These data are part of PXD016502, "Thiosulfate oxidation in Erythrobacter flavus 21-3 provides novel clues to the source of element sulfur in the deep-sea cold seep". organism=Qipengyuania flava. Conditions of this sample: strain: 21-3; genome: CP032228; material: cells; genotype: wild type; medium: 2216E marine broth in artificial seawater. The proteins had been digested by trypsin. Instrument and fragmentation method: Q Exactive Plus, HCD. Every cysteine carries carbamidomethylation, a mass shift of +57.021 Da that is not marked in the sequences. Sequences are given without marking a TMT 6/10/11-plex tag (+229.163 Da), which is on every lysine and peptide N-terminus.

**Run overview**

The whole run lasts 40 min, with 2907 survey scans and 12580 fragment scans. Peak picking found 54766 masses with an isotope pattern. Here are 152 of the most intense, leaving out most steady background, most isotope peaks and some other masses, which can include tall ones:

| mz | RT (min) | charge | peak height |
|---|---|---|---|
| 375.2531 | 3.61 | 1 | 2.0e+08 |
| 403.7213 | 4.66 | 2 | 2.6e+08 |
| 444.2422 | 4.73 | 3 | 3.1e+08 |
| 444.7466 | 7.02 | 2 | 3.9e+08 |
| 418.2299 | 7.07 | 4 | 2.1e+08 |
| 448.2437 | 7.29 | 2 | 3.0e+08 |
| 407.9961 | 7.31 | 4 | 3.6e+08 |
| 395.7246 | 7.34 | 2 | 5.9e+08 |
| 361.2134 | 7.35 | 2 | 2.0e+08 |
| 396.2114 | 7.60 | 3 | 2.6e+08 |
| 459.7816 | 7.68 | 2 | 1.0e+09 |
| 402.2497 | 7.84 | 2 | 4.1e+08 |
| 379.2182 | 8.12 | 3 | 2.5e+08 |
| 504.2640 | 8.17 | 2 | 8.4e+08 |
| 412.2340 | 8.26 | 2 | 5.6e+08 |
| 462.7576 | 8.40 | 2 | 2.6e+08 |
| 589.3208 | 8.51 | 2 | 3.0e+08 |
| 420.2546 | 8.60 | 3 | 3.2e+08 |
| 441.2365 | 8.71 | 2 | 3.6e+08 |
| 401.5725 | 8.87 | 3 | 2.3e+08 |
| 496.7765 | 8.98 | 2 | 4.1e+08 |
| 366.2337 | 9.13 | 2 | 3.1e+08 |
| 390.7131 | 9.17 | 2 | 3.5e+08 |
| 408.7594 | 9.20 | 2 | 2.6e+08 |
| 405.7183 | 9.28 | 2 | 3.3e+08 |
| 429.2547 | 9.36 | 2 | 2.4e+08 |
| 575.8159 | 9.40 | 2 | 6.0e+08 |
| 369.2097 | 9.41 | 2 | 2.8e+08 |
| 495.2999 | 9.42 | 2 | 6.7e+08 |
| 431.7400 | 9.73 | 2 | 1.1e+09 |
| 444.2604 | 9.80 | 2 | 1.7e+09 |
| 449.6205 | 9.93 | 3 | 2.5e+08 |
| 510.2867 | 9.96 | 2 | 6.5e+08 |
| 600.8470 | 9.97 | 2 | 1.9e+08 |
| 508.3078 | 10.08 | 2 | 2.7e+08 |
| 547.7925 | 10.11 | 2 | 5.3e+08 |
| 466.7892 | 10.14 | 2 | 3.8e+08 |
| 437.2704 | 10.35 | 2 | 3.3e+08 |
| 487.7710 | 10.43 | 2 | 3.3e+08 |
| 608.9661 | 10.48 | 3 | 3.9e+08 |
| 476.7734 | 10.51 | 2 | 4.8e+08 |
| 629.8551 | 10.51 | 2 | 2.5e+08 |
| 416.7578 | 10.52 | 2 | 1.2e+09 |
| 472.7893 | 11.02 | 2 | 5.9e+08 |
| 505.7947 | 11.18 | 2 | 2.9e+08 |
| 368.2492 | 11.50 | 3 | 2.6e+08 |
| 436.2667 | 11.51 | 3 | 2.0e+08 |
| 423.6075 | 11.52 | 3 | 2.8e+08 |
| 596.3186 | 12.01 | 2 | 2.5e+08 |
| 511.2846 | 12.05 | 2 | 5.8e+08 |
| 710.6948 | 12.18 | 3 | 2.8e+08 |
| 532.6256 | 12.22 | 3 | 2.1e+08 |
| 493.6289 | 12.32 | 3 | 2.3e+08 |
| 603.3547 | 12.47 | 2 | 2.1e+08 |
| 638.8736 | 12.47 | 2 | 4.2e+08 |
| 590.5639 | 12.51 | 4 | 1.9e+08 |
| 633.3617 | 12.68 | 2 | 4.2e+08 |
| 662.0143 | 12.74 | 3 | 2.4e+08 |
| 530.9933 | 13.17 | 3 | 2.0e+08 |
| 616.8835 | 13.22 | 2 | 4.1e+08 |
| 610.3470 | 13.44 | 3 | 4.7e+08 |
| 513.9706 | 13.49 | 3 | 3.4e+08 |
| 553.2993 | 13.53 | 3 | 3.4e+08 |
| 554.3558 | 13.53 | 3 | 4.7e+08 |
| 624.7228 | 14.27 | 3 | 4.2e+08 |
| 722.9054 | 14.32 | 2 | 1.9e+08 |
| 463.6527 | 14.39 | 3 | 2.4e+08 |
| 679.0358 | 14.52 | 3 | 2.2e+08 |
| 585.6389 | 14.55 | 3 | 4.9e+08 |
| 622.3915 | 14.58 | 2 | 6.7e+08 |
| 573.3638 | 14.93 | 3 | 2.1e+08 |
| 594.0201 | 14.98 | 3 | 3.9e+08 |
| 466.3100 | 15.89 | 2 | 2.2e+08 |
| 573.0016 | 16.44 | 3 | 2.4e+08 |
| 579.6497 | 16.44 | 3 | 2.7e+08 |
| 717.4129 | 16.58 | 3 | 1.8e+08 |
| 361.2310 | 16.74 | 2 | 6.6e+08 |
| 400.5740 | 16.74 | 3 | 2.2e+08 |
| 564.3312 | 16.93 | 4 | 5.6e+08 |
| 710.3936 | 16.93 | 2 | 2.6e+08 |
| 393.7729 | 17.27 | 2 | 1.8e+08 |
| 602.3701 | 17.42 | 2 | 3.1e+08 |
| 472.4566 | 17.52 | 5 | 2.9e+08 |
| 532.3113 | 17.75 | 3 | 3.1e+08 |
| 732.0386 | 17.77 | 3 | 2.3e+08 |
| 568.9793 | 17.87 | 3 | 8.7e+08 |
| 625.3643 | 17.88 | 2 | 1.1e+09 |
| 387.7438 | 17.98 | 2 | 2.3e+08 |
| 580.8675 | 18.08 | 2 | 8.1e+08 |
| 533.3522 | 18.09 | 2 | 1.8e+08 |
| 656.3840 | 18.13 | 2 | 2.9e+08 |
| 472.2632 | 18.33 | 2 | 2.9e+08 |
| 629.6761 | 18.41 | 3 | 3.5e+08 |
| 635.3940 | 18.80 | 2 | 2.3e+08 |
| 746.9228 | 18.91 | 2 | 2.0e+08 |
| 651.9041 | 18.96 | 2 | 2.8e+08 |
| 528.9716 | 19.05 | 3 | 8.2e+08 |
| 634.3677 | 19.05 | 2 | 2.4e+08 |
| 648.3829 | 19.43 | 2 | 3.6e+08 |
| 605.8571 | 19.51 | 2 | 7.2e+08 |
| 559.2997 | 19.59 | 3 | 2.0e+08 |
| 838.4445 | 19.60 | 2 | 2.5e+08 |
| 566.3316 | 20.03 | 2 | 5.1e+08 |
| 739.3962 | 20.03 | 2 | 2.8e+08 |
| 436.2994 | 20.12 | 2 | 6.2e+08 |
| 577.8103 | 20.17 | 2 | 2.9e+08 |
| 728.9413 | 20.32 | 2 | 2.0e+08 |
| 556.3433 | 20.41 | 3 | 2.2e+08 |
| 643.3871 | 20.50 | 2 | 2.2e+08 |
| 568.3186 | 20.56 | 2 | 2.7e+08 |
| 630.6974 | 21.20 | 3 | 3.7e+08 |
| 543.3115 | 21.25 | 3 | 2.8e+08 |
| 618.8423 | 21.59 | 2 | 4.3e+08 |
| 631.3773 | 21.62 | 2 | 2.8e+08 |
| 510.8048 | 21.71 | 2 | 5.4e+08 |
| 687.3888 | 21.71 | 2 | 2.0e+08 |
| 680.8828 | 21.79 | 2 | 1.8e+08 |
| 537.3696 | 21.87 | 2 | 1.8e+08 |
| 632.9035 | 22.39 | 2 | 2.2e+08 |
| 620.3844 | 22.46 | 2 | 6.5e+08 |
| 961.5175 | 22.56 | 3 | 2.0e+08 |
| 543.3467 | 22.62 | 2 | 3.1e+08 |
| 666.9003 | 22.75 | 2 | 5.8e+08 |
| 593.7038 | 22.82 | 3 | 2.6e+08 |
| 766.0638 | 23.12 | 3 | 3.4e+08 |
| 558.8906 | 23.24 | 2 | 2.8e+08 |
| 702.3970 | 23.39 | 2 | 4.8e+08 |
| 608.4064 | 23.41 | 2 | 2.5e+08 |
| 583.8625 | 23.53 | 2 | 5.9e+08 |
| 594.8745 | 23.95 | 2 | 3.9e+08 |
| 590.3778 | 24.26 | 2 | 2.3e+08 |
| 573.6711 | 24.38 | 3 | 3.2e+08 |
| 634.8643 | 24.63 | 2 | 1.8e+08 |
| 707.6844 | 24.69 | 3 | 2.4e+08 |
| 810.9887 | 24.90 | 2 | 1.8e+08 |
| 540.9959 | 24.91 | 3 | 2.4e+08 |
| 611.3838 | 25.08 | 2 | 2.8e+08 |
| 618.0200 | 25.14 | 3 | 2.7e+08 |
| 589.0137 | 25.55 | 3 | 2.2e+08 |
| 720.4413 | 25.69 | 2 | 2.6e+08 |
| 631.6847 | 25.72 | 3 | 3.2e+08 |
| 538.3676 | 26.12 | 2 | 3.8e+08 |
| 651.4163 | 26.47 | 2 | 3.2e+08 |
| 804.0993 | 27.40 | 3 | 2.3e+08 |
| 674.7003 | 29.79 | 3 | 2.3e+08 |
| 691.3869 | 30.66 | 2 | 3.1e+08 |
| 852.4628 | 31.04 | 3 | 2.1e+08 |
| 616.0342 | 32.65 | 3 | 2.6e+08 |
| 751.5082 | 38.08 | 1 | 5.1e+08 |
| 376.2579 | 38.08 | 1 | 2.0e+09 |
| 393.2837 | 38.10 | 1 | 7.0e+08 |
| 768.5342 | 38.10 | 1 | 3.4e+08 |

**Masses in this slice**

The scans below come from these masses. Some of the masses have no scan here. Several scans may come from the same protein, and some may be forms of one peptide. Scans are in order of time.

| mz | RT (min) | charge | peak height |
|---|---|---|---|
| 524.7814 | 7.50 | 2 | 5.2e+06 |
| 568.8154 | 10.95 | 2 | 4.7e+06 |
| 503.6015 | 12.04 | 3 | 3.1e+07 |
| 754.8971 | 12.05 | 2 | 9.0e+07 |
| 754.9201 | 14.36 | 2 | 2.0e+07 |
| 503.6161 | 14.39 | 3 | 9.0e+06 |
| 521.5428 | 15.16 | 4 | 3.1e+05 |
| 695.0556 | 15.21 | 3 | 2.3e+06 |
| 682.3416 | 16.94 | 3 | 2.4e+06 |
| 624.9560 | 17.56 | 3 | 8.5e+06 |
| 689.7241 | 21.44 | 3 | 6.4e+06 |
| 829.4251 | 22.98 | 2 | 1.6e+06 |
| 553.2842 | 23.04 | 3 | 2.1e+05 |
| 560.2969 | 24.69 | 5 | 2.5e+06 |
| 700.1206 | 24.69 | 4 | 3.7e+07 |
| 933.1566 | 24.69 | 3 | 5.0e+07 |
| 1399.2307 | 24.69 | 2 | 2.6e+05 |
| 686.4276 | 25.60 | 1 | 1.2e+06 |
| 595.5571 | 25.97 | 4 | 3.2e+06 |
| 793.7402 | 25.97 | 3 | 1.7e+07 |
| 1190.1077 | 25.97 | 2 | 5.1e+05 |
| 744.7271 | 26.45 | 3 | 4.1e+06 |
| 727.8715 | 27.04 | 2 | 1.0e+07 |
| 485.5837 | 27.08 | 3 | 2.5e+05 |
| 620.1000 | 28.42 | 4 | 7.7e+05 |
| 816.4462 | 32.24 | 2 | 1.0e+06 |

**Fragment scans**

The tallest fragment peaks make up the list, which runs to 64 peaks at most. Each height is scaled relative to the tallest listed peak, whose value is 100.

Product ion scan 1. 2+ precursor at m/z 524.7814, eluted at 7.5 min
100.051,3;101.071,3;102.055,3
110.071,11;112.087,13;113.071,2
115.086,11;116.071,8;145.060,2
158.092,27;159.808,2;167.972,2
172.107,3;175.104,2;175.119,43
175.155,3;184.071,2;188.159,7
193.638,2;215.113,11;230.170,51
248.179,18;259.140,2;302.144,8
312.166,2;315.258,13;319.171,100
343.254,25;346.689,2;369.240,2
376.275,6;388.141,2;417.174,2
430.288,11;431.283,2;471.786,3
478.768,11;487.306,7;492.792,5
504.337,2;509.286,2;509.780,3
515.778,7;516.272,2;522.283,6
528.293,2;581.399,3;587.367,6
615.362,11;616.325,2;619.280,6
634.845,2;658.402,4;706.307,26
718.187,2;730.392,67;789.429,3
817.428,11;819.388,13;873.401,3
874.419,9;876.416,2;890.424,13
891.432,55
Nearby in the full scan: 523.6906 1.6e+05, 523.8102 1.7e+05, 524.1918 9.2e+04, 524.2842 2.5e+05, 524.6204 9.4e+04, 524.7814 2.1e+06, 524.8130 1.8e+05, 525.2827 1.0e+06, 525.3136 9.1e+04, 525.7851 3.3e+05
Fragment ions: 101.07 = imm. Q, 112.09 = imm. R-NH3, 145.06 = internal SG, 158.09 = y(1)-NH3, 175.12 = y(1), 215.11 = y(2)-NH3, 230.17 = cleaved tag, 302.14 = y(3)-NH3, 315.26 = a(1), 319.17 = y(3), 343.25 = b(1), 417.17 = y(4)-NH3, 430.29 = b(2), 487.31 = b(3), 515.78 = prec-H2O^2, 516.27 = prec-NH3^2, 587.37 = a(4), 615.36 = b(4), 619.28 = y(6), 706.31 = y(7), 730.39 = b(5), 789.43 = a(6), 817.43 = b(6)
Likeliest peptide: LSGQDSGR
Est. probability: 0.99

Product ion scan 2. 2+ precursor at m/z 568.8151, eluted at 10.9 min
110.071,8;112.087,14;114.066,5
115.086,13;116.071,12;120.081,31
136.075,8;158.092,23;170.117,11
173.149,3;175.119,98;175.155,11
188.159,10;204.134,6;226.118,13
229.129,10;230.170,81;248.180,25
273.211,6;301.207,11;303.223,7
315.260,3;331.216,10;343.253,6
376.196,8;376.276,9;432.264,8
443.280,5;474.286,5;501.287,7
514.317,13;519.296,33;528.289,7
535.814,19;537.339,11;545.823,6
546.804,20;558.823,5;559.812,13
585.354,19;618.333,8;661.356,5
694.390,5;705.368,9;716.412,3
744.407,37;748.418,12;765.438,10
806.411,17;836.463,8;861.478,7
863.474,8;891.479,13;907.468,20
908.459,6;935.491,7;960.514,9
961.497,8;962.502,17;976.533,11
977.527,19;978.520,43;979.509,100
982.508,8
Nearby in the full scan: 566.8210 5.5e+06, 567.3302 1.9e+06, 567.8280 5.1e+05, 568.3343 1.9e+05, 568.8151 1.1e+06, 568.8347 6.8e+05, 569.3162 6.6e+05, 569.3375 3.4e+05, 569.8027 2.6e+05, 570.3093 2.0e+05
Fragment ions: 112.09 = imm. R-NH3, 120.08 = imm. F, 158.09 = y(1)-NH3, 175.12 = y(1), 229.13 = y(2)-NH3, 230.17 = cleaved tag, 303.22 = a(1), 331.22 = b(1), 376.20 = y(3)-NH3, 432.26 = b(2), 501.29 = b(3)-H2O, 519.30 = b(3), 559.81 = prec-H2O^2, 618.33 = y(5), 705.37 = y(6), 716.41 = a(5), 744.41 = b(5), 806.41 = y(7), 863.47 = a(6), 891.48 = b(6), 962.50 = b(7)
Likeliest peptide: TTSPQFAR
Est. probability: 0.99

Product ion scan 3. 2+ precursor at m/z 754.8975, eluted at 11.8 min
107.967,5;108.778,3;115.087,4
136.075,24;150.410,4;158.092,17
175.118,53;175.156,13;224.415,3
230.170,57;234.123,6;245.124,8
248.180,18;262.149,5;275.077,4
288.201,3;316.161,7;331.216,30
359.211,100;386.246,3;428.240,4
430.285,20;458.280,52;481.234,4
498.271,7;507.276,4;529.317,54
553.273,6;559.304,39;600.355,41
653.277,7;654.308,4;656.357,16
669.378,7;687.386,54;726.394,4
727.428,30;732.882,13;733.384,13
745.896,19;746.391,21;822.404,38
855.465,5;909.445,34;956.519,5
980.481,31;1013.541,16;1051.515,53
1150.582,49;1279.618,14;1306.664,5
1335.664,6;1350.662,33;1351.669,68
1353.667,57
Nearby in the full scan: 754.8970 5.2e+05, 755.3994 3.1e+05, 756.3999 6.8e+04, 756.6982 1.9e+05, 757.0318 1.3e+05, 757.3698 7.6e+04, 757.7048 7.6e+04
Fragment ions: 136.08 = imm. Y, 158.09 = y(1)-NH3, 175.12 = y(1), 230.17 = cleaved tag, 245.12 = y(2)-NH3, 262.15 = y(2), 316.16 = y(3)-NH3, 331.22 = a(1), 359.21 = b(1), 430.29 = a(2), 458.28 = b(2), 529.32 = b(3), 553.27 = y(5), 600.36 = b(4), 654.31 = y(6), 669.38 = b(5)-H2O, 687.39 = b(5), 745.90 = prec-H2O^2, 746.39 = prec-NH3^2, 822.40 = y(8), 855.47 = b(7), 909.45 = y(9), 956.52 = b(8), 980.48 = y(10), 1013.54 = b(9), 1051.52 = y(11), 1150.58 = y(12)
Likeliest peptide: EVAASPATGYASR
Est. probability: 0.99

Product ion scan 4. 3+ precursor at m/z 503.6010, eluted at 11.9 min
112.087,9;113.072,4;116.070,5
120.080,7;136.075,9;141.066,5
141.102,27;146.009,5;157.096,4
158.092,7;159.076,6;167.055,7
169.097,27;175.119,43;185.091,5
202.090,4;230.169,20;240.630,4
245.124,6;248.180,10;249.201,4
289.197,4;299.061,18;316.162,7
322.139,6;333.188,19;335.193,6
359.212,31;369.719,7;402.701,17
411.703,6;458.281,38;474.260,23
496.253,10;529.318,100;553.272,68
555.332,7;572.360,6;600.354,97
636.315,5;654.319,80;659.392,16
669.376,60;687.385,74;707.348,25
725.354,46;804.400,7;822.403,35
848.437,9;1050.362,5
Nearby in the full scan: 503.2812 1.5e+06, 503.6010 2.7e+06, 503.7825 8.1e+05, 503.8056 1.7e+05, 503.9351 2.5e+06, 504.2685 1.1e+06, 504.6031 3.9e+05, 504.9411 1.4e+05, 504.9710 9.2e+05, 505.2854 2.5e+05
The same neutral mass as scan 3, at another charge and at about the same time. Recurring here: scan 3's b(2), b(3), b(4), b(5), y(1), y(5), y(6) and y(8).
Fragment ions: 112.09 = imm. R-NH3, 136.08 = imm. Y, 141.07 = internal AS-H2O, 141.10 = internal PA-CO, 157.10 = internal SP-CO, 158.09 = y(1)-NH3, 159.08 = internal AS, 169.10 = internal PA, 175.12 = y(1), 185.09 = internal SP, 230.17 = cleaved tag, 245.12 = y(2)-NH3, 316.16 = y(3)-NH3, 322.14 = internal TGY, 333.19 = y(3), 359.21 = b(1), 402.70 = y(8)-H2O^2, 458.28 = b(2), 496.25 = y(4), 529.32 = b(3), 553.27 = y(5), 572.36 = a(4), 600.35 = b(4), 636.32 = y(6)-H2O, 654.32 = y(6), 659.39 = a(5), 669.38 = b(5)-H2O, 687.39 = b(5), 707.35 = y(7)-H2O, 725.35 = y(7), 804.40 = y(8)-H2O, 822.40 = y(8)
Likeliest peptide: EVAASPATGYASR
Est. probability: 0.99

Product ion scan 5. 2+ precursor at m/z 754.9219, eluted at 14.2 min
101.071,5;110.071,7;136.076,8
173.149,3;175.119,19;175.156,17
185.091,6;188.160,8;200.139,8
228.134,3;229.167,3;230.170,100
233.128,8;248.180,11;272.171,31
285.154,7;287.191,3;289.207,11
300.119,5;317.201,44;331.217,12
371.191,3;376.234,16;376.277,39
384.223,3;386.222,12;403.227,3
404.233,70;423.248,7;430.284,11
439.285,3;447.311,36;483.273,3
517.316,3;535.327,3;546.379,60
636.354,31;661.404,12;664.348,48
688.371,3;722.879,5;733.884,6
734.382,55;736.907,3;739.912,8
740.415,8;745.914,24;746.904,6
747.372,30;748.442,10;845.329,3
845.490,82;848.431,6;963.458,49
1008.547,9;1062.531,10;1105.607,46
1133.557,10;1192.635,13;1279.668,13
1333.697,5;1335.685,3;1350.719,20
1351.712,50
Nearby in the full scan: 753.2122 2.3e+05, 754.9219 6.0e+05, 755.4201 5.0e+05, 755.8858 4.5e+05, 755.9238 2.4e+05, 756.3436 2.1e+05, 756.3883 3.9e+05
Fragment ions: 136.08 = imm. Y, 185.09 = internal SP, 230.17 = cleaved tag, 289.21 = a(1), 300.12 = internal PSD, 317.20 = b(1), 376.23 = a(2), 376.28 = y(1), 386.22 = b(2)-H2O, 404.23 = b(2), 423.25 = y(6)^2, 430.28 = y(2)-NH3, 447.31 = y(2), 483.27 = b(3)-H2O, 546.38 = y(3), 636.35 = a(4), 661.40 = y(4), 664.35 = b(4), 745.91 = prec-H2O^2, 748.44 = y(5), 845.49 = y(6), 848.43 = b(6), 963.46 = b(7), 1008.55 = y(7), 1062.53 = b(8), 1105.61 = y(8), 1133.56 = b(9), 1192.64 = y(9)
Likeliest peptide: SSPYPSDVAK
Est. probability: 0.99

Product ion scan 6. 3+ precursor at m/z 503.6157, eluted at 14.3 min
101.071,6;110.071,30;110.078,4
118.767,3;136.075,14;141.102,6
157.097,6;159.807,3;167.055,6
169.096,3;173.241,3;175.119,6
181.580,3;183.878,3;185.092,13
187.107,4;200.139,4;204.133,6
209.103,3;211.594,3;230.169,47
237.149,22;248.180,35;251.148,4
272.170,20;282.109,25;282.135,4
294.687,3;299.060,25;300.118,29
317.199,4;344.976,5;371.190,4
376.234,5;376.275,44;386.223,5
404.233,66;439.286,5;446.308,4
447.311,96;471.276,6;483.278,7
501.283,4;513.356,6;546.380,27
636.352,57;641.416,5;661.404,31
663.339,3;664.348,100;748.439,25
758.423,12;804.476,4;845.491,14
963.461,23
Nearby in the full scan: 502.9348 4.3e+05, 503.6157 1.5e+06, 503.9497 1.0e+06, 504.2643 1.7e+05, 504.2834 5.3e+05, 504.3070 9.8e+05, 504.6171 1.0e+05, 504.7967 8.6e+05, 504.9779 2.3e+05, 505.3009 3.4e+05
Same neutral mass as scan 5, in a different charge state and at about the same time. The peaks in common include scan 5's b(4), b(7), y(1), y(2), y(3), y(4), y(5) and y(6).
Fragment ions: 136.08 = imm. Y, 157.10 = internal SP-CO, 185.09 = internal SP, 230.17 = cleaved tag, 282.11 = internal PSD-H2O, 300.12 = internal PSD, 317.20 = b(1), 376.23 = a(2), 376.28 = y(1), 386.22 = b(2)-H2O, 404.23 = b(2), 447.31 = y(2), 483.28 = b(3)-H2O, 501.28 = b(3), 546.38 = y(3), 636.35 = a(4), 661.40 = y(4), 664.35 = b(4), 748.44 = y(5), 845.49 = y(6), 963.46 = b(7)
Likeliest peptide: SSPYPSDVAK
Est. probability: 0.99

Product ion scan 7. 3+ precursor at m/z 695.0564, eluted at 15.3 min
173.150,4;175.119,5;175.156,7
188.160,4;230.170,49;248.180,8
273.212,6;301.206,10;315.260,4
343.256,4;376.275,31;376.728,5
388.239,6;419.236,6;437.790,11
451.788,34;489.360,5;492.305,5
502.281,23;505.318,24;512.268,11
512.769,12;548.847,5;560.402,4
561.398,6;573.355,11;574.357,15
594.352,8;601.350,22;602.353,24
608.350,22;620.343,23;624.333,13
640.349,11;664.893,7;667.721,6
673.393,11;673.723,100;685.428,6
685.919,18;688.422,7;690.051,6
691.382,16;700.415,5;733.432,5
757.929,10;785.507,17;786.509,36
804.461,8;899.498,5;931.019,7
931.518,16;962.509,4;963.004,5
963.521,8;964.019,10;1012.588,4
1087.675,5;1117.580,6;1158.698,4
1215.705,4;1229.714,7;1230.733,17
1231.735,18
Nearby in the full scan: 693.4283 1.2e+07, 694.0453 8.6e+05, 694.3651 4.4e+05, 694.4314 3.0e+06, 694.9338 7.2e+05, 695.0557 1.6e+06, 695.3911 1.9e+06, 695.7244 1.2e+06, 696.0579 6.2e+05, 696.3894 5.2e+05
Fragment ions: 230.17 = cleaved tag, 315.26 = a(1), 343.26 = b(1), 376.28 = y(1), 451.79 = b(4)^2, 505.32 = y(2), 620.34 = y(3), 640.35 = b(7)^2, 673.72 = prec-CH4SO^3, 691.38 = y(4), 804.46 = y(5)
Likeliest peptide: IKSDM(ox)TEIADEK
Est. probability: 0.99

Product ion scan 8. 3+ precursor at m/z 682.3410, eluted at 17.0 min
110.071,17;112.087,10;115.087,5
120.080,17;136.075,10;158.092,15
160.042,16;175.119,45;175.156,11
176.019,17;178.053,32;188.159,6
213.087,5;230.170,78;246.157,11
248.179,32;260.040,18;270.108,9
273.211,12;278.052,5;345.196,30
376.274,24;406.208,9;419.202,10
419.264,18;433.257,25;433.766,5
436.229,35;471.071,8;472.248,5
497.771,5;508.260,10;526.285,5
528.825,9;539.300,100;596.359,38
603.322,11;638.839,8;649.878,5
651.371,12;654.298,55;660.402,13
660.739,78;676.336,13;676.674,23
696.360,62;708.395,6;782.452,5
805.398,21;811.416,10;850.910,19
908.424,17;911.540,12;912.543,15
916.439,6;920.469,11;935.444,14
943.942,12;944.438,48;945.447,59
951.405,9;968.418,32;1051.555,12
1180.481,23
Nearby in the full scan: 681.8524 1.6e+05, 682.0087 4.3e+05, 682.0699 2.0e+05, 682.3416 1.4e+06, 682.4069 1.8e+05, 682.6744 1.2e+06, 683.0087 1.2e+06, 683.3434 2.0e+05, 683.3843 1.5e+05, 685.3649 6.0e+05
Fragment ions: 112.09 = imm. R-NH3, 120.08 = imm. F, 136.08 = imm. Y, 158.09 = y(1)-NH3, 175.12 = y(1), 213.09 = internal PD, 230.17 = cleaved tag, 345.20 = b(1), 419.20 = y(4)-NH3, 433.26 = b(3)^2, 436.23 = y(4), 508.26 = b(2), 539.30 = b(5)^2, 603.32 = b(6)^2, 638.84 = b(7)^2, 654.30 = y(5), 676.34 = prec-H2O^3, 676.67 = prec-NH3^3, 696.36 = b(8)^2, 805.40 = b(9)^2, 850.91 = y(12)^2, 951.41 = y(8)-NH3, 968.42 = y(8), 1180.48 = y(10)
Likeliest peptide: DYKPDQADW(diox)FGGR
Est. probability: 0.90

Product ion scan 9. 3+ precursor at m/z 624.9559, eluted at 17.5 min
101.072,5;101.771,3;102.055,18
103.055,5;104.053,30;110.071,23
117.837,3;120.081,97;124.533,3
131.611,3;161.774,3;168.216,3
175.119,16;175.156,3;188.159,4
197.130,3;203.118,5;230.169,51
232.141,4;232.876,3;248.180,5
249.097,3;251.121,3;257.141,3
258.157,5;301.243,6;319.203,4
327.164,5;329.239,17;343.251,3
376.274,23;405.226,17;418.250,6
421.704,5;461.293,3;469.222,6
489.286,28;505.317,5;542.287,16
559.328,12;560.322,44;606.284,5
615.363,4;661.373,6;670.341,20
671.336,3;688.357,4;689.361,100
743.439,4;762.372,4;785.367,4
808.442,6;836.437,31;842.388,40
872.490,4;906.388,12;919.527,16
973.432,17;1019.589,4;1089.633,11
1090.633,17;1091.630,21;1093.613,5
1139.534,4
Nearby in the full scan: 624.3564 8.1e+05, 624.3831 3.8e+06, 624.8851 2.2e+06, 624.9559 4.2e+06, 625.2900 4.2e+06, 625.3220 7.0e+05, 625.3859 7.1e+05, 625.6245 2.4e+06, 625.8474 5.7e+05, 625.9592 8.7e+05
Fragment ions: 101.07 = imm. Q, 102.06 = imm. E, 104.05 = imm. M, 110.07 = imm. H, 120.08 = imm. F, 175.12 = y(1), 230.17 = cleaved tag, 258.16 = y(2)-CH4SO, 405.23 = y(3)-CH4SO, 418.25 = b(2), 461.29 = a(3), 469.22 = y(3), 489.29 = b(3), 542.29 = y(4)-CH4SO, 560.32 = b(4), 606.28 = y(4), 661.37 = a(5), 670.34 = y(5)-CH4SO, 689.36 = b(5), 785.37 = y(6)-CH4SO, 808.44 = a(6), 836.44 = b(6), 842.39 = y(7)-CH4SO, 906.39 = y(7), 973.43 = y(8)-CH4SO, 1139.53 = b(9)
Likeliest peptide: STAAEFMGDQHFM(ox)R
Est. probability: 0.99

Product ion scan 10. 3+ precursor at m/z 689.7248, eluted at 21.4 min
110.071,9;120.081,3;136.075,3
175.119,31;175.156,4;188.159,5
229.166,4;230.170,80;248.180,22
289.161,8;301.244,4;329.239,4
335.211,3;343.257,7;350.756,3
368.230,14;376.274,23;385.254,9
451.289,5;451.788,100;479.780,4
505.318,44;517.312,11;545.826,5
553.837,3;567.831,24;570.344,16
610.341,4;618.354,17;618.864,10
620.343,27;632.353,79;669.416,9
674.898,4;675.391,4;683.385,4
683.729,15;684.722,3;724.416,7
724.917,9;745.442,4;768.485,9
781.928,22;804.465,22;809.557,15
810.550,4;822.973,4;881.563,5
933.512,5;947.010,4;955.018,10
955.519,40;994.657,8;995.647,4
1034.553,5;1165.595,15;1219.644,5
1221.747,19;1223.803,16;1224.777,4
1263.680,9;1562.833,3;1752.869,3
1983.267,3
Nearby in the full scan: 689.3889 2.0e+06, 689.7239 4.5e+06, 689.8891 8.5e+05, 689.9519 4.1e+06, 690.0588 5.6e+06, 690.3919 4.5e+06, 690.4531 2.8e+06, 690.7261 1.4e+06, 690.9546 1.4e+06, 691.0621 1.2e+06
Compared with scan 7, this peptide measures about 15.99 Da lighter. Recurring here: scan 7's b(1), b(4)^2, y(1), y(2), y(3) and y(5). Moved by the same mass, divided by the ion's charge: scan 7's b(7)^2 to 632.35.
Fragment ions: 230.17 = cleaved tag, 343.26 = b(1), 350.76 = b(2)^2, 376.27 = y(1), 451.79 = b(4)^2, 505.32 = y(2), 517.31 = b(5)^2, 567.83 = b(6)^2, 620.34 = y(3), 632.35 = b(7)^2, 724.42 = b(9)^2, 724.92 = b(9)^2 M+1, 781.93 = b(10)^2, 804.47 = y(5), 933.51 = y(6), 1034.55 = y(7), 1165.60 = y(8), 1562.83 = b(10)
Likeliest peptide: IKSDMTEIADEK
Est. probability: 0.99

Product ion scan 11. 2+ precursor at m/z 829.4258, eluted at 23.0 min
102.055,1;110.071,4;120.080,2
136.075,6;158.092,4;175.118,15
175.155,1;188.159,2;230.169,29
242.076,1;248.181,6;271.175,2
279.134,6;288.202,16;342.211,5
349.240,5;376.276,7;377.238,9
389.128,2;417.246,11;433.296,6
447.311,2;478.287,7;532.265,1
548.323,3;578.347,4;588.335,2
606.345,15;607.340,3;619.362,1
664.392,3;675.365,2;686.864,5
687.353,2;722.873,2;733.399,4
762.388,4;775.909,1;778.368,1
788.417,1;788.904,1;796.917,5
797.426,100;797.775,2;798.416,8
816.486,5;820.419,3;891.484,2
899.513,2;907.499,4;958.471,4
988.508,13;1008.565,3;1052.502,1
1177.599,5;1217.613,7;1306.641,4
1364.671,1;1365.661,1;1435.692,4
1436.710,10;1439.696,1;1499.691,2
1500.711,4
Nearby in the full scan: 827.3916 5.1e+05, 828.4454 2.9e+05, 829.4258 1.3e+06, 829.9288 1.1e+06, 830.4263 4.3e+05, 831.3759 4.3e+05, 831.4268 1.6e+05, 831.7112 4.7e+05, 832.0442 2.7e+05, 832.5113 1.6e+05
Fragment ions: 102.06 = imm. E, 120.08 = imm. F, 136.08 = imm. Y, 158.09 = y(1)-NH3, 175.12 = y(1), 230.17 = cleaved tag, 271.18 = y(2)-NH3, 288.20 = y(2), 349.24 = a(1), 377.24 = b(1), 417.25 = y(3), 478.29 = b(2), 532.27 = y(4), 578.35 = a(3), 588.34 = b(3)-H2O, 606.35 = b(3), 778.37 = y(6)-CH4SO, 797.43 = prec-CH4SO^2, 816.49 = b(5), 820.42 = prec-H2O^2, 899.51 = b(6)-CH4SO, 988.51 = y(8)-CH4SO, 1052.50 = y(8), 1217.61 = y(10)-CH4SO
Likeliest peptide: FTQPLM(ox)YDEIR
Est. probability: 0.99

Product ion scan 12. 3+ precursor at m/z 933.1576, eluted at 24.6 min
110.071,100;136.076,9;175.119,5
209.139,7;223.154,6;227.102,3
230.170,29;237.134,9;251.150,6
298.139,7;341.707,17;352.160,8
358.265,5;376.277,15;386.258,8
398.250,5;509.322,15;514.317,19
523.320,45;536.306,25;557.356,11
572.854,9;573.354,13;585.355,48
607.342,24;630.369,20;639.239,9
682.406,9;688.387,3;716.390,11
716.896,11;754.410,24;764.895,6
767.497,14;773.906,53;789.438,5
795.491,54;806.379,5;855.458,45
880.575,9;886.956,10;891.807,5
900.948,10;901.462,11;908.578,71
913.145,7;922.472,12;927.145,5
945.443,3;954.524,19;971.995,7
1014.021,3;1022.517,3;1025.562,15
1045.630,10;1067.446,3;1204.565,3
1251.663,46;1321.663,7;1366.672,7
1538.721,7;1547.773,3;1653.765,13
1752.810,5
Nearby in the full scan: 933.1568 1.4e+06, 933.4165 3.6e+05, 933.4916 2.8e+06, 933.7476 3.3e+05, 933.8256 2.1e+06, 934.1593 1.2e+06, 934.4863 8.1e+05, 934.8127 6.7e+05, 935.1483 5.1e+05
Fragment ions: 110.07 = imm. H, 209.14 = internal HV-CO, 223.15 = internal LH-CO, 227.10 = internal PE, 230.17 = cleaved tag, 237.13 = internal HV, 251.15 = internal LH, 298.14 = internal PEA, 352.16 = internal HVN(deam), 358.27 = a(2), 376.28 = y(1), 386.26 = b(2), 514.32 = b(3), 523.32 = b(8)^2, 536.31 = y(2), 557.36 = a(4), 572.85 = b(9)^2, 585.36 = b(4), 607.34 = y(3), 630.37 = b(10)^2, 682.41 = b(5), 716.39 = b(12)^2, 716.90 = b(12)^2 M+1, 754.41 = y(4), 764.90 = b(13)-H2O^2, 767.50 = a(6), 773.91 = b(13)^2, 795.49 = b(6), 855.46 = y(5), 880.58 = a(7), 886.96 = b(15)^2, 908.58 = b(7), 922.47 = b(16)^2, 927.15 = prec-H2O^3, 945.44 = y(15)^2, 954.52 = y(6), 972.00 = b(17)^2, 1014.02 = b(18)-NH3^2, 1022.52 = b(18)^2, 1025.56 = y(7), 1045.63 = b(8), 1251.66 = y(9), 1366.67 = y(10), 1538.72 = y(12), 1653.77 = y(13), 1752.81 = y(14)
Likeliest peptide: GVQAPILHVN(deam)GDDPEAVTFACK
Est. probability: 0.99

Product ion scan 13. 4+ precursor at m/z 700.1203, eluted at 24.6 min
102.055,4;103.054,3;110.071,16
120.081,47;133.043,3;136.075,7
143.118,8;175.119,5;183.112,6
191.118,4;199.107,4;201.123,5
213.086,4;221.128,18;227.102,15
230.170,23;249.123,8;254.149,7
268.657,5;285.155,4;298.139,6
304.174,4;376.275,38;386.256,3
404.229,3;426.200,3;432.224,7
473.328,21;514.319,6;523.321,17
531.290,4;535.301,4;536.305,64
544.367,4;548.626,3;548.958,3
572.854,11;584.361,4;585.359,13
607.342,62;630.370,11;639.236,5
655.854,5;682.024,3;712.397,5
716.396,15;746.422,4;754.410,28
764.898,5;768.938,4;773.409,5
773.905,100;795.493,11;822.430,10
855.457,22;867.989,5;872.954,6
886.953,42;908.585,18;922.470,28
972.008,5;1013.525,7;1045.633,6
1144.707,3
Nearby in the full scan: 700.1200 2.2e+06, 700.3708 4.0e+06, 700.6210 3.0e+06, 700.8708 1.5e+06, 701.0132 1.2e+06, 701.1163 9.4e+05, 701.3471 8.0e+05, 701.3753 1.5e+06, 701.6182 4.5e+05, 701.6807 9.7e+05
The same neutral mass as scan 12, at another charge and at about the same time. The peaks in common include that scan's b(15)^2, b(16)^2, b(17)^2, y(1), y(2), y(3), y(4) and y(5).
Fragment ions: 102.06 = imm. E, 110.07 = imm. H, 120.08 = imm. F, 133.04 = imm. C(cam), 183.11 = internal VT-H2O, 199.11 = internal PE-CO, 201.12 = internal VT, 213.09 = internal DP, 221.13 = internal TF-CO, 227.10 = internal PE, 230.17 = cleaved tag, 249.12 = internal TF, 268.66 = y(2)^2, 298.14 = internal PEA, 304.17 = y(3)^2, 376.28 = y(1), 386.26 = b(2), 514.32 = b(3), 523.32 = b(8)^2, 536.31 = y(2), 572.85 = b(9)^2, 585.36 = b(4), 607.34 = y(3), 630.37 = b(10)^2, 716.40 = b(12)^2, 754.41 = y(4), 764.90 = b(13)-H2O^2, 773.91 = b(13)^2, 795.49 = b(6), 822.43 = b(14)^2, 855.46 = y(5), 886.95 = b(15)^2, 922.47 = b(16)^2, 972.01 = b(17)^2, 1013.53 = b(18)-H2O^2, 1045.63 = b(8), 1144.71 = b(9)
Likeliest peptide: GVQAPILHVN(deam)GDDPEAVTFACK
Est. probability: 0.98

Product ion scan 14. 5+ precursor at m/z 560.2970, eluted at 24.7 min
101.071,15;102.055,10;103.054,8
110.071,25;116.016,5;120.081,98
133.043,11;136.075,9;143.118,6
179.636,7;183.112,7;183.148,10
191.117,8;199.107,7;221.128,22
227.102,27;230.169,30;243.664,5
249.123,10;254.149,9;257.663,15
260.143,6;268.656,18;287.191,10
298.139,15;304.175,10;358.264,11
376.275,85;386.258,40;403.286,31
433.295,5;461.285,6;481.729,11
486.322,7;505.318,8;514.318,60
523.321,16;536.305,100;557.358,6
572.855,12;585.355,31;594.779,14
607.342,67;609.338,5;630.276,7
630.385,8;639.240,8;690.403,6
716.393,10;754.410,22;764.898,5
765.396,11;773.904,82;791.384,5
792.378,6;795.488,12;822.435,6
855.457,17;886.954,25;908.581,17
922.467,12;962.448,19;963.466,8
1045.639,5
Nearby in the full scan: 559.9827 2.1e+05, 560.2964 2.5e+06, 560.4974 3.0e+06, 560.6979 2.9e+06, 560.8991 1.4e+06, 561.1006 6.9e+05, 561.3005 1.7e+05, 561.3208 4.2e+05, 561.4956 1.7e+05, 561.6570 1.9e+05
Same neutral mass as scan 12, in a different charge state and at about the same time. The peaks in common include that scan's b(13)^2, b(15)^2, b(16)^2, y(1), y(2), y(3), y(4) and y(5).
Fragment ions: 101.07 = imm. Q, 102.06 = imm. E, 110.07 = imm. H, 120.08 = imm. F, 133.04 = imm. C(cam), 199.11 = internal PE-CO, 221.13 = internal TF-CO, 227.10 = internal PE, 230.17 = cleaved tag, 249.12 = internal TF, 260.14 = y(2)-NH3^2, 268.66 = y(2)^2, 287.19 = b(1), 298.14 = internal PEA, 304.18 = y(3)^2, 358.26 = a(2), 376.28 = y(1), 386.26 = b(2), 461.29 = internal PILH, 486.32 = a(3), 514.32 = b(3), 523.32 = b(8)^2, 536.31 = y(2), 557.36 = a(4), 572.86 = b(9)^2, 585.36 = b(4), 607.34 = y(3), 716.39 = b(12)^2, 754.41 = y(4), 764.90 = b(13)-H2O^2, 765.40 = b(13)-NH3^2, 773.90 = b(13)^2, 795.49 = b(6), 822.44 = b(14)^2, 855.46 = y(5), 886.95 = b(15)^2, 908.58 = b(7), 922.47 = b(16)^2, 1045.64 = b(8)
Likeliest peptide: GVQAPILHVN(deam)GDDPEAVTFACK
Est. probability: 0.95

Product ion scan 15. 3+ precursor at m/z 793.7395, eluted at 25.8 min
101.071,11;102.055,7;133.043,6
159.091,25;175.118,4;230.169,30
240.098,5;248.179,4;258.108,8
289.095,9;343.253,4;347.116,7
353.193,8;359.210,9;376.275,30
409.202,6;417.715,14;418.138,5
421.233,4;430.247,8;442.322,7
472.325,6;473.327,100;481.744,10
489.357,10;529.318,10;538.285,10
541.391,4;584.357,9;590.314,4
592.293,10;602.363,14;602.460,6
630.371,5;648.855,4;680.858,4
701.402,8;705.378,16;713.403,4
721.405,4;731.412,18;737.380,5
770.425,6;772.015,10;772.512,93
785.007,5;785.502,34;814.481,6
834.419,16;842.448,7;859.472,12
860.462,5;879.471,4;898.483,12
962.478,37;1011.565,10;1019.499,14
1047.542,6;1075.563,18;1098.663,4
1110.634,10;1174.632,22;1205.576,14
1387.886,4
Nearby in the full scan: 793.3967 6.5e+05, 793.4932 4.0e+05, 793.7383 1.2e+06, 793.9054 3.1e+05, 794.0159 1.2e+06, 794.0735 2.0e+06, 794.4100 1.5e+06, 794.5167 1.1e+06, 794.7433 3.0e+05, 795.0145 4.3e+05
Fragment ions: 101.07 = imm. Q, 102.06 = imm. E, 133.04 = imm. C(cam), 159.09 = imm. W, 230.17 = cleaved tag, 240.10 = internal EQ-H2O, 258.11 = internal EQ, 289.10 = internal CQ, 347.12 = internal WC, 376.28 = y(1), 418.14 = internal CQE, 421.23 = y(5)-H2O^2, 473.33 = y(2), 584.36 = y(3)-H2O, 592.29 = b(3), 705.38 = b(4), 713.40 = y(4)-H2O, 731.41 = y(4), 770.43 = b(5)-CH4SO, 834.42 = b(5), 842.45 = y(5)-NH3, 859.47 = y(5), 898.48 = b(6)-CH4SO, 962.48 = b(6), 1011.57 = b(7)-CH4SO, 1019.50 = y(6), 1075.56 = b(7), 1110.63 = b(8)-CH4SO, 1174.63 = b(8), 1205.58 = y(7)
Likeliest peptide: M(ox)TNLEQIVWCQEEPK
Est. probability: 0.99

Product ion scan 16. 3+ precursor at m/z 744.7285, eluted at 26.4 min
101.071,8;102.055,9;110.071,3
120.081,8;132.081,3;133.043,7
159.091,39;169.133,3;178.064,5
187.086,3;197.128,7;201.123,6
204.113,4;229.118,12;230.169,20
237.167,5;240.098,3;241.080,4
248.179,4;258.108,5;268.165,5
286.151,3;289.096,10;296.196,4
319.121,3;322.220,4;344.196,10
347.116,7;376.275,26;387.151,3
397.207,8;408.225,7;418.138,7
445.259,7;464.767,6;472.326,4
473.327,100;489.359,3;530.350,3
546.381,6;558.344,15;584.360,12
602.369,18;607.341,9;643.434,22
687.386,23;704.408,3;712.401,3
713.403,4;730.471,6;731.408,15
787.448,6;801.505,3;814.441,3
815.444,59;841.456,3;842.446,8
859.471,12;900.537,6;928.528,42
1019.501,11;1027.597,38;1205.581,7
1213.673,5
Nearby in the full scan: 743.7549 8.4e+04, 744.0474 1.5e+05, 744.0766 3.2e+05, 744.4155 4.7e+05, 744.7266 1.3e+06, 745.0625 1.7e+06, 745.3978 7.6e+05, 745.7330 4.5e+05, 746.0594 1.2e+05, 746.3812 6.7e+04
Relative to scan 15, the neutral mass is about 147.03 Da lighter. Shared peaks include scan 15's y(1), y(2), y(4), y(5), y(6) and y(7). Moved by the same mass: that scan's b(3) to 445.26 (b(2) here), b(4) to 558.34 (b(3) here), b(5) to 687.39 (b(4) here), b(6) to 815.44 (b(5) here), b(7) to 928.53 (b(6) here).
Fragment ions: 101.07 = imm. Q, 102.06 = imm. E, 133.04 = imm. C(cam), 159.09 = imm. W, 230.17 = cleaved tag, 237.17 = y(2)^2, 240.10 = internal EQ-H2O, 258.11 = internal EQ, 289.10 = internal CQ, 319.12 = internal WC-CO, 347.12 = internal WC, 376.28 = y(1), 387.15 = internal QEE, 418.14 = internal CQE, 445.26 = b(2), 473.33 = y(2), 530.35 = a(3), 558.34 = b(3), 584.36 = y(3)-H2O, 602.37 = y(3), 687.39 = b(4), 713.40 = y(4)-H2O, 731.41 = y(4), 787.45 = a(5), 815.44 = b(5), 841.46 = y(5)-H2O, 842.45 = y(5)-NH3, 859.47 = y(5), 900.54 = a(6), 928.53 = b(6), 1019.50 = y(6), 1027.60 = b(7), 1205.58 = y(7), 1213.67 = b(8)
Likeliest peptide: TNLEQIVWCQEEPK
Est. probability: 0.99

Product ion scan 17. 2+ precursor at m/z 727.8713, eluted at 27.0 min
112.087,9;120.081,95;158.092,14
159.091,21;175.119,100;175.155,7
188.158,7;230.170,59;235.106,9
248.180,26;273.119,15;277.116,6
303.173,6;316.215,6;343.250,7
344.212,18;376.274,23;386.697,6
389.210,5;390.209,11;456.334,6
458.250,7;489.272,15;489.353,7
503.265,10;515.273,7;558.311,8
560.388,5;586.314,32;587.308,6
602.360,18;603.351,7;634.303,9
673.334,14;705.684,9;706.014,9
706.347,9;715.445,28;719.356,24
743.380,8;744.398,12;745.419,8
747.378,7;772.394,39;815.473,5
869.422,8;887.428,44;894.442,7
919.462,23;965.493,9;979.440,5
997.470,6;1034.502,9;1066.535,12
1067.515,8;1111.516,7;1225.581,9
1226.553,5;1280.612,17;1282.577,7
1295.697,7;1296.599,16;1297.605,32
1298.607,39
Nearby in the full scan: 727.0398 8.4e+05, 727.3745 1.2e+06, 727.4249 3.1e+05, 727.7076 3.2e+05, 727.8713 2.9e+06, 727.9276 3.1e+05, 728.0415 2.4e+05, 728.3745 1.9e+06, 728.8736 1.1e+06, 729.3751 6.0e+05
Fragment ions: 112.09 = imm. R-NH3, 120.08 = imm. F, 158.09 = y(1)-NH3, 159.09 = imm. W, 175.12 = y(1), 230.17 = cleaved tag, 273.12 = y(2)-NH3, 316.22 = a(1), 344.21 = b(1), 389.21 = y(3), 458.25 = b(2), 515.27 = b(3), 558.31 = a(4), 586.31 = b(4), 719.36 = prec-NH3^2, 772.39 = b(5), 869.42 = y(6), 919.46 = b(6), 997.47 = y(8), 1066.54 = b(7), 1111.52 = y(9), 1280.61 = b(9)
Likeliest peptide: NNGAWFFVDR
Est. probability: 0.99

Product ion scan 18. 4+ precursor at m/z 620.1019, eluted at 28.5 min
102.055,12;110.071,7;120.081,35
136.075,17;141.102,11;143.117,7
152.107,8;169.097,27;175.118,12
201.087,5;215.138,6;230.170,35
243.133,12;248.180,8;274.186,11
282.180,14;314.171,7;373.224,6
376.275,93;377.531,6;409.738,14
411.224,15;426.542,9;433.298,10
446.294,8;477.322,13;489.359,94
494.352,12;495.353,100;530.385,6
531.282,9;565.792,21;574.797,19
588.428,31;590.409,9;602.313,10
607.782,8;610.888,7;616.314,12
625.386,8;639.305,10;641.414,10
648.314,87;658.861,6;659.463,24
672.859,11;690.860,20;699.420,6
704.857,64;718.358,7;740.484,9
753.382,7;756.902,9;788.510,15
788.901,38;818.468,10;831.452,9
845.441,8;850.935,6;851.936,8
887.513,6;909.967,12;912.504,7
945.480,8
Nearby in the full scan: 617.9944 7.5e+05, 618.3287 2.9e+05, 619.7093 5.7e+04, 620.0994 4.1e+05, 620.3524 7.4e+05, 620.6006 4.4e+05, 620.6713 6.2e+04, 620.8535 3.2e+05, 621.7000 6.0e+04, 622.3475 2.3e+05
Fragment ions: 102.06 = imm. E, 120.08 = imm. F, 141.10 = internal PA-CO, 169.10 = internal PA, 201.09 = internal EA, 215.14 = internal LE-CO, 230.17 = cleaved tag, 243.13 = internal LE, 282.18 = internal IPA, 314.17 = internal ALE, 376.28 = y(1), 409.74 = b(5)^2, 411.22 = internal PALE, 489.36 = y(2), 531.28 = b(8)^2, 565.79 = b(9)-H2O^2, 574.80 = b(9)^2, 588.43 = y(3), 639.31 = b(10)-H2O^2, 648.31 = b(10)^2, 659.46 = y(4), 704.86 = b(11)^2, 753.38 = b(12)^2, 788.51 = y(5), 788.90 = b(13)^2, 818.47 = b(5), 845.44 = b(14)^2, 909.97 = b(15)^2, 945.48 = b(16)^2
Likeliest peptide: RFGLDGGESM(ox)IPALEAVIK
Est. probability: 0.99

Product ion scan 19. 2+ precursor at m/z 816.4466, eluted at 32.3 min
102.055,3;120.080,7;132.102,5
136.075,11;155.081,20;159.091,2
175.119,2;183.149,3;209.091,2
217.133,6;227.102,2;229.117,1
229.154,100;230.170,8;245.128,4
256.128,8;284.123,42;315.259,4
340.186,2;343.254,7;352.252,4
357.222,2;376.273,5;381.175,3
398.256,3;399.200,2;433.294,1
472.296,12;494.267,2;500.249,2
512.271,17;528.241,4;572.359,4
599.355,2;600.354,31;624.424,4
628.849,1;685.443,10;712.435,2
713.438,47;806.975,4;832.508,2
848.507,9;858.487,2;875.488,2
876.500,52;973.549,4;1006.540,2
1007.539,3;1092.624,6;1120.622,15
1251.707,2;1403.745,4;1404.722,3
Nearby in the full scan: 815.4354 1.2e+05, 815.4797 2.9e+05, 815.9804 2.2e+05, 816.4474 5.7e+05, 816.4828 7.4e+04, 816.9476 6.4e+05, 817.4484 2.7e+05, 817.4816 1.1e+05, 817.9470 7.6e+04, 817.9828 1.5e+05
Fragment ions: 102.06 = imm. E, 120.08 = imm. F, 132.10 = y(1), 136.08 = imm. Y, 155.08 = internal PG, 209.09 = internal EP-H2O, 217.13 = internal PF-CO, 227.10 = internal EP, 229.15 = y(2), 230.17 = cleaved tag, 245.13 = internal PF, 284.12 = internal PGE, 315.26 = a(1), 340.19 = y(3)-H2O, 343.25 = b(1), 381.18 = internal PGEP, 399.20 = internal PFPG, 472.30 = b(2), 512.27 = y(5), 528.24 = internal PFPGE, 572.36 = a(3), 600.35 = b(3), 685.44 = a(4), 713.44 = b(4), 848.51 = a(5), 858.49 = b(5)-H2O, 876.50 = b(5), 973.55 = b(6), 1092.62 = a(7), 1120.62 = b(7), 1403.75 = b(10)
Likeliest peptide: IEQLYPFPGEPL
Est. probability: 0.99

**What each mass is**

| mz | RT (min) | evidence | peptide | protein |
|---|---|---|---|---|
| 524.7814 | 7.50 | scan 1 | LSGQDSGR | sucA |
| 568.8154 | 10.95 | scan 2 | TTSPQFAR | sucA |
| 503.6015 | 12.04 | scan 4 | EVAASPATGYASR | sucA |
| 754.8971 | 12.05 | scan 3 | EVAASPATGYASR | sucA |
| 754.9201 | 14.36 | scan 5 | SSPYPSDVAK | sucA |
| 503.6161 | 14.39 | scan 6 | SSPYPSDVAK | sucA |
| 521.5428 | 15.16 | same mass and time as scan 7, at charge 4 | IKSDM(ox)TEIADEK | sucA |
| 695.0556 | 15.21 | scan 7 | IKSDM(ox)TEIADEK | sucA |
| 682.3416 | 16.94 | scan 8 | DYKPDQADW(diox)FGGR | sucA |
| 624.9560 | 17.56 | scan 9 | STAAEFMGDQHFM(ox)R | sucA |
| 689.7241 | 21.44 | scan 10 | IKSDMTEIADEK | sucA |
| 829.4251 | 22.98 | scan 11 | FTQPLM(ox)YDEIR | sucA |
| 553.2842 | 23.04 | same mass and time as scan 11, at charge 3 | FTQPLM(ox)YDEIR | sucA |
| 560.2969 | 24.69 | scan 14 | GVQAPILHVN(deam)GDDPEAVTFACK | sucA |
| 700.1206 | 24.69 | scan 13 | GVQAPILHVN(deam)GDDPEAVTFACK | sucA |
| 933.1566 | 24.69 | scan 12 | GVQAPILHVN(deam)GDDPEAVTFACK | sucA |
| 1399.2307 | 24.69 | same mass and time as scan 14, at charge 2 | GVQAPILHVN(deam)GDDPEAVTFACK | sucA |
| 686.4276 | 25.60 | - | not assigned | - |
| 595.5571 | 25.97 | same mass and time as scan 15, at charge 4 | M(ox)TNLEQIVWCQEEPK | sucA |
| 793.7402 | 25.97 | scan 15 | M(ox)TNLEQIVWCQEEPK | sucA |
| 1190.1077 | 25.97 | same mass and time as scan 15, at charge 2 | M(ox)TNLEQIVWCQEEPK | sucA |
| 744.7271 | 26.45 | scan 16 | TNLEQIVWCQEEPK | sucA |
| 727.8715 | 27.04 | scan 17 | NNGAWFFVDR | sucA |
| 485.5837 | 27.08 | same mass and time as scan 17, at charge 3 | NNGAWFFVDR | sucA |
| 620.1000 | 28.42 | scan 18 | RFGLDGGESM(ox)IPALEAVIK | sucA |
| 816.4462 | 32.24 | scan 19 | IEQLYPFPGEPL | sucA |

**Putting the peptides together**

- Scans 1, 2, 3, 4, 5, 6, 7, 8, 9, 10, 11, 12, 13, 14, 15, 16, 17, 18 and 19: 14 peptides of 2-oxoglutarate dehydrogenase E1 component (sucA, A0A3T1CK55, Qipengyuania flava). These scans cover residues 213-231, 386-425, 458-468, 512-524, 609-616, 783-808, 840-851, 858-882 and 904-916 of its 943 residues.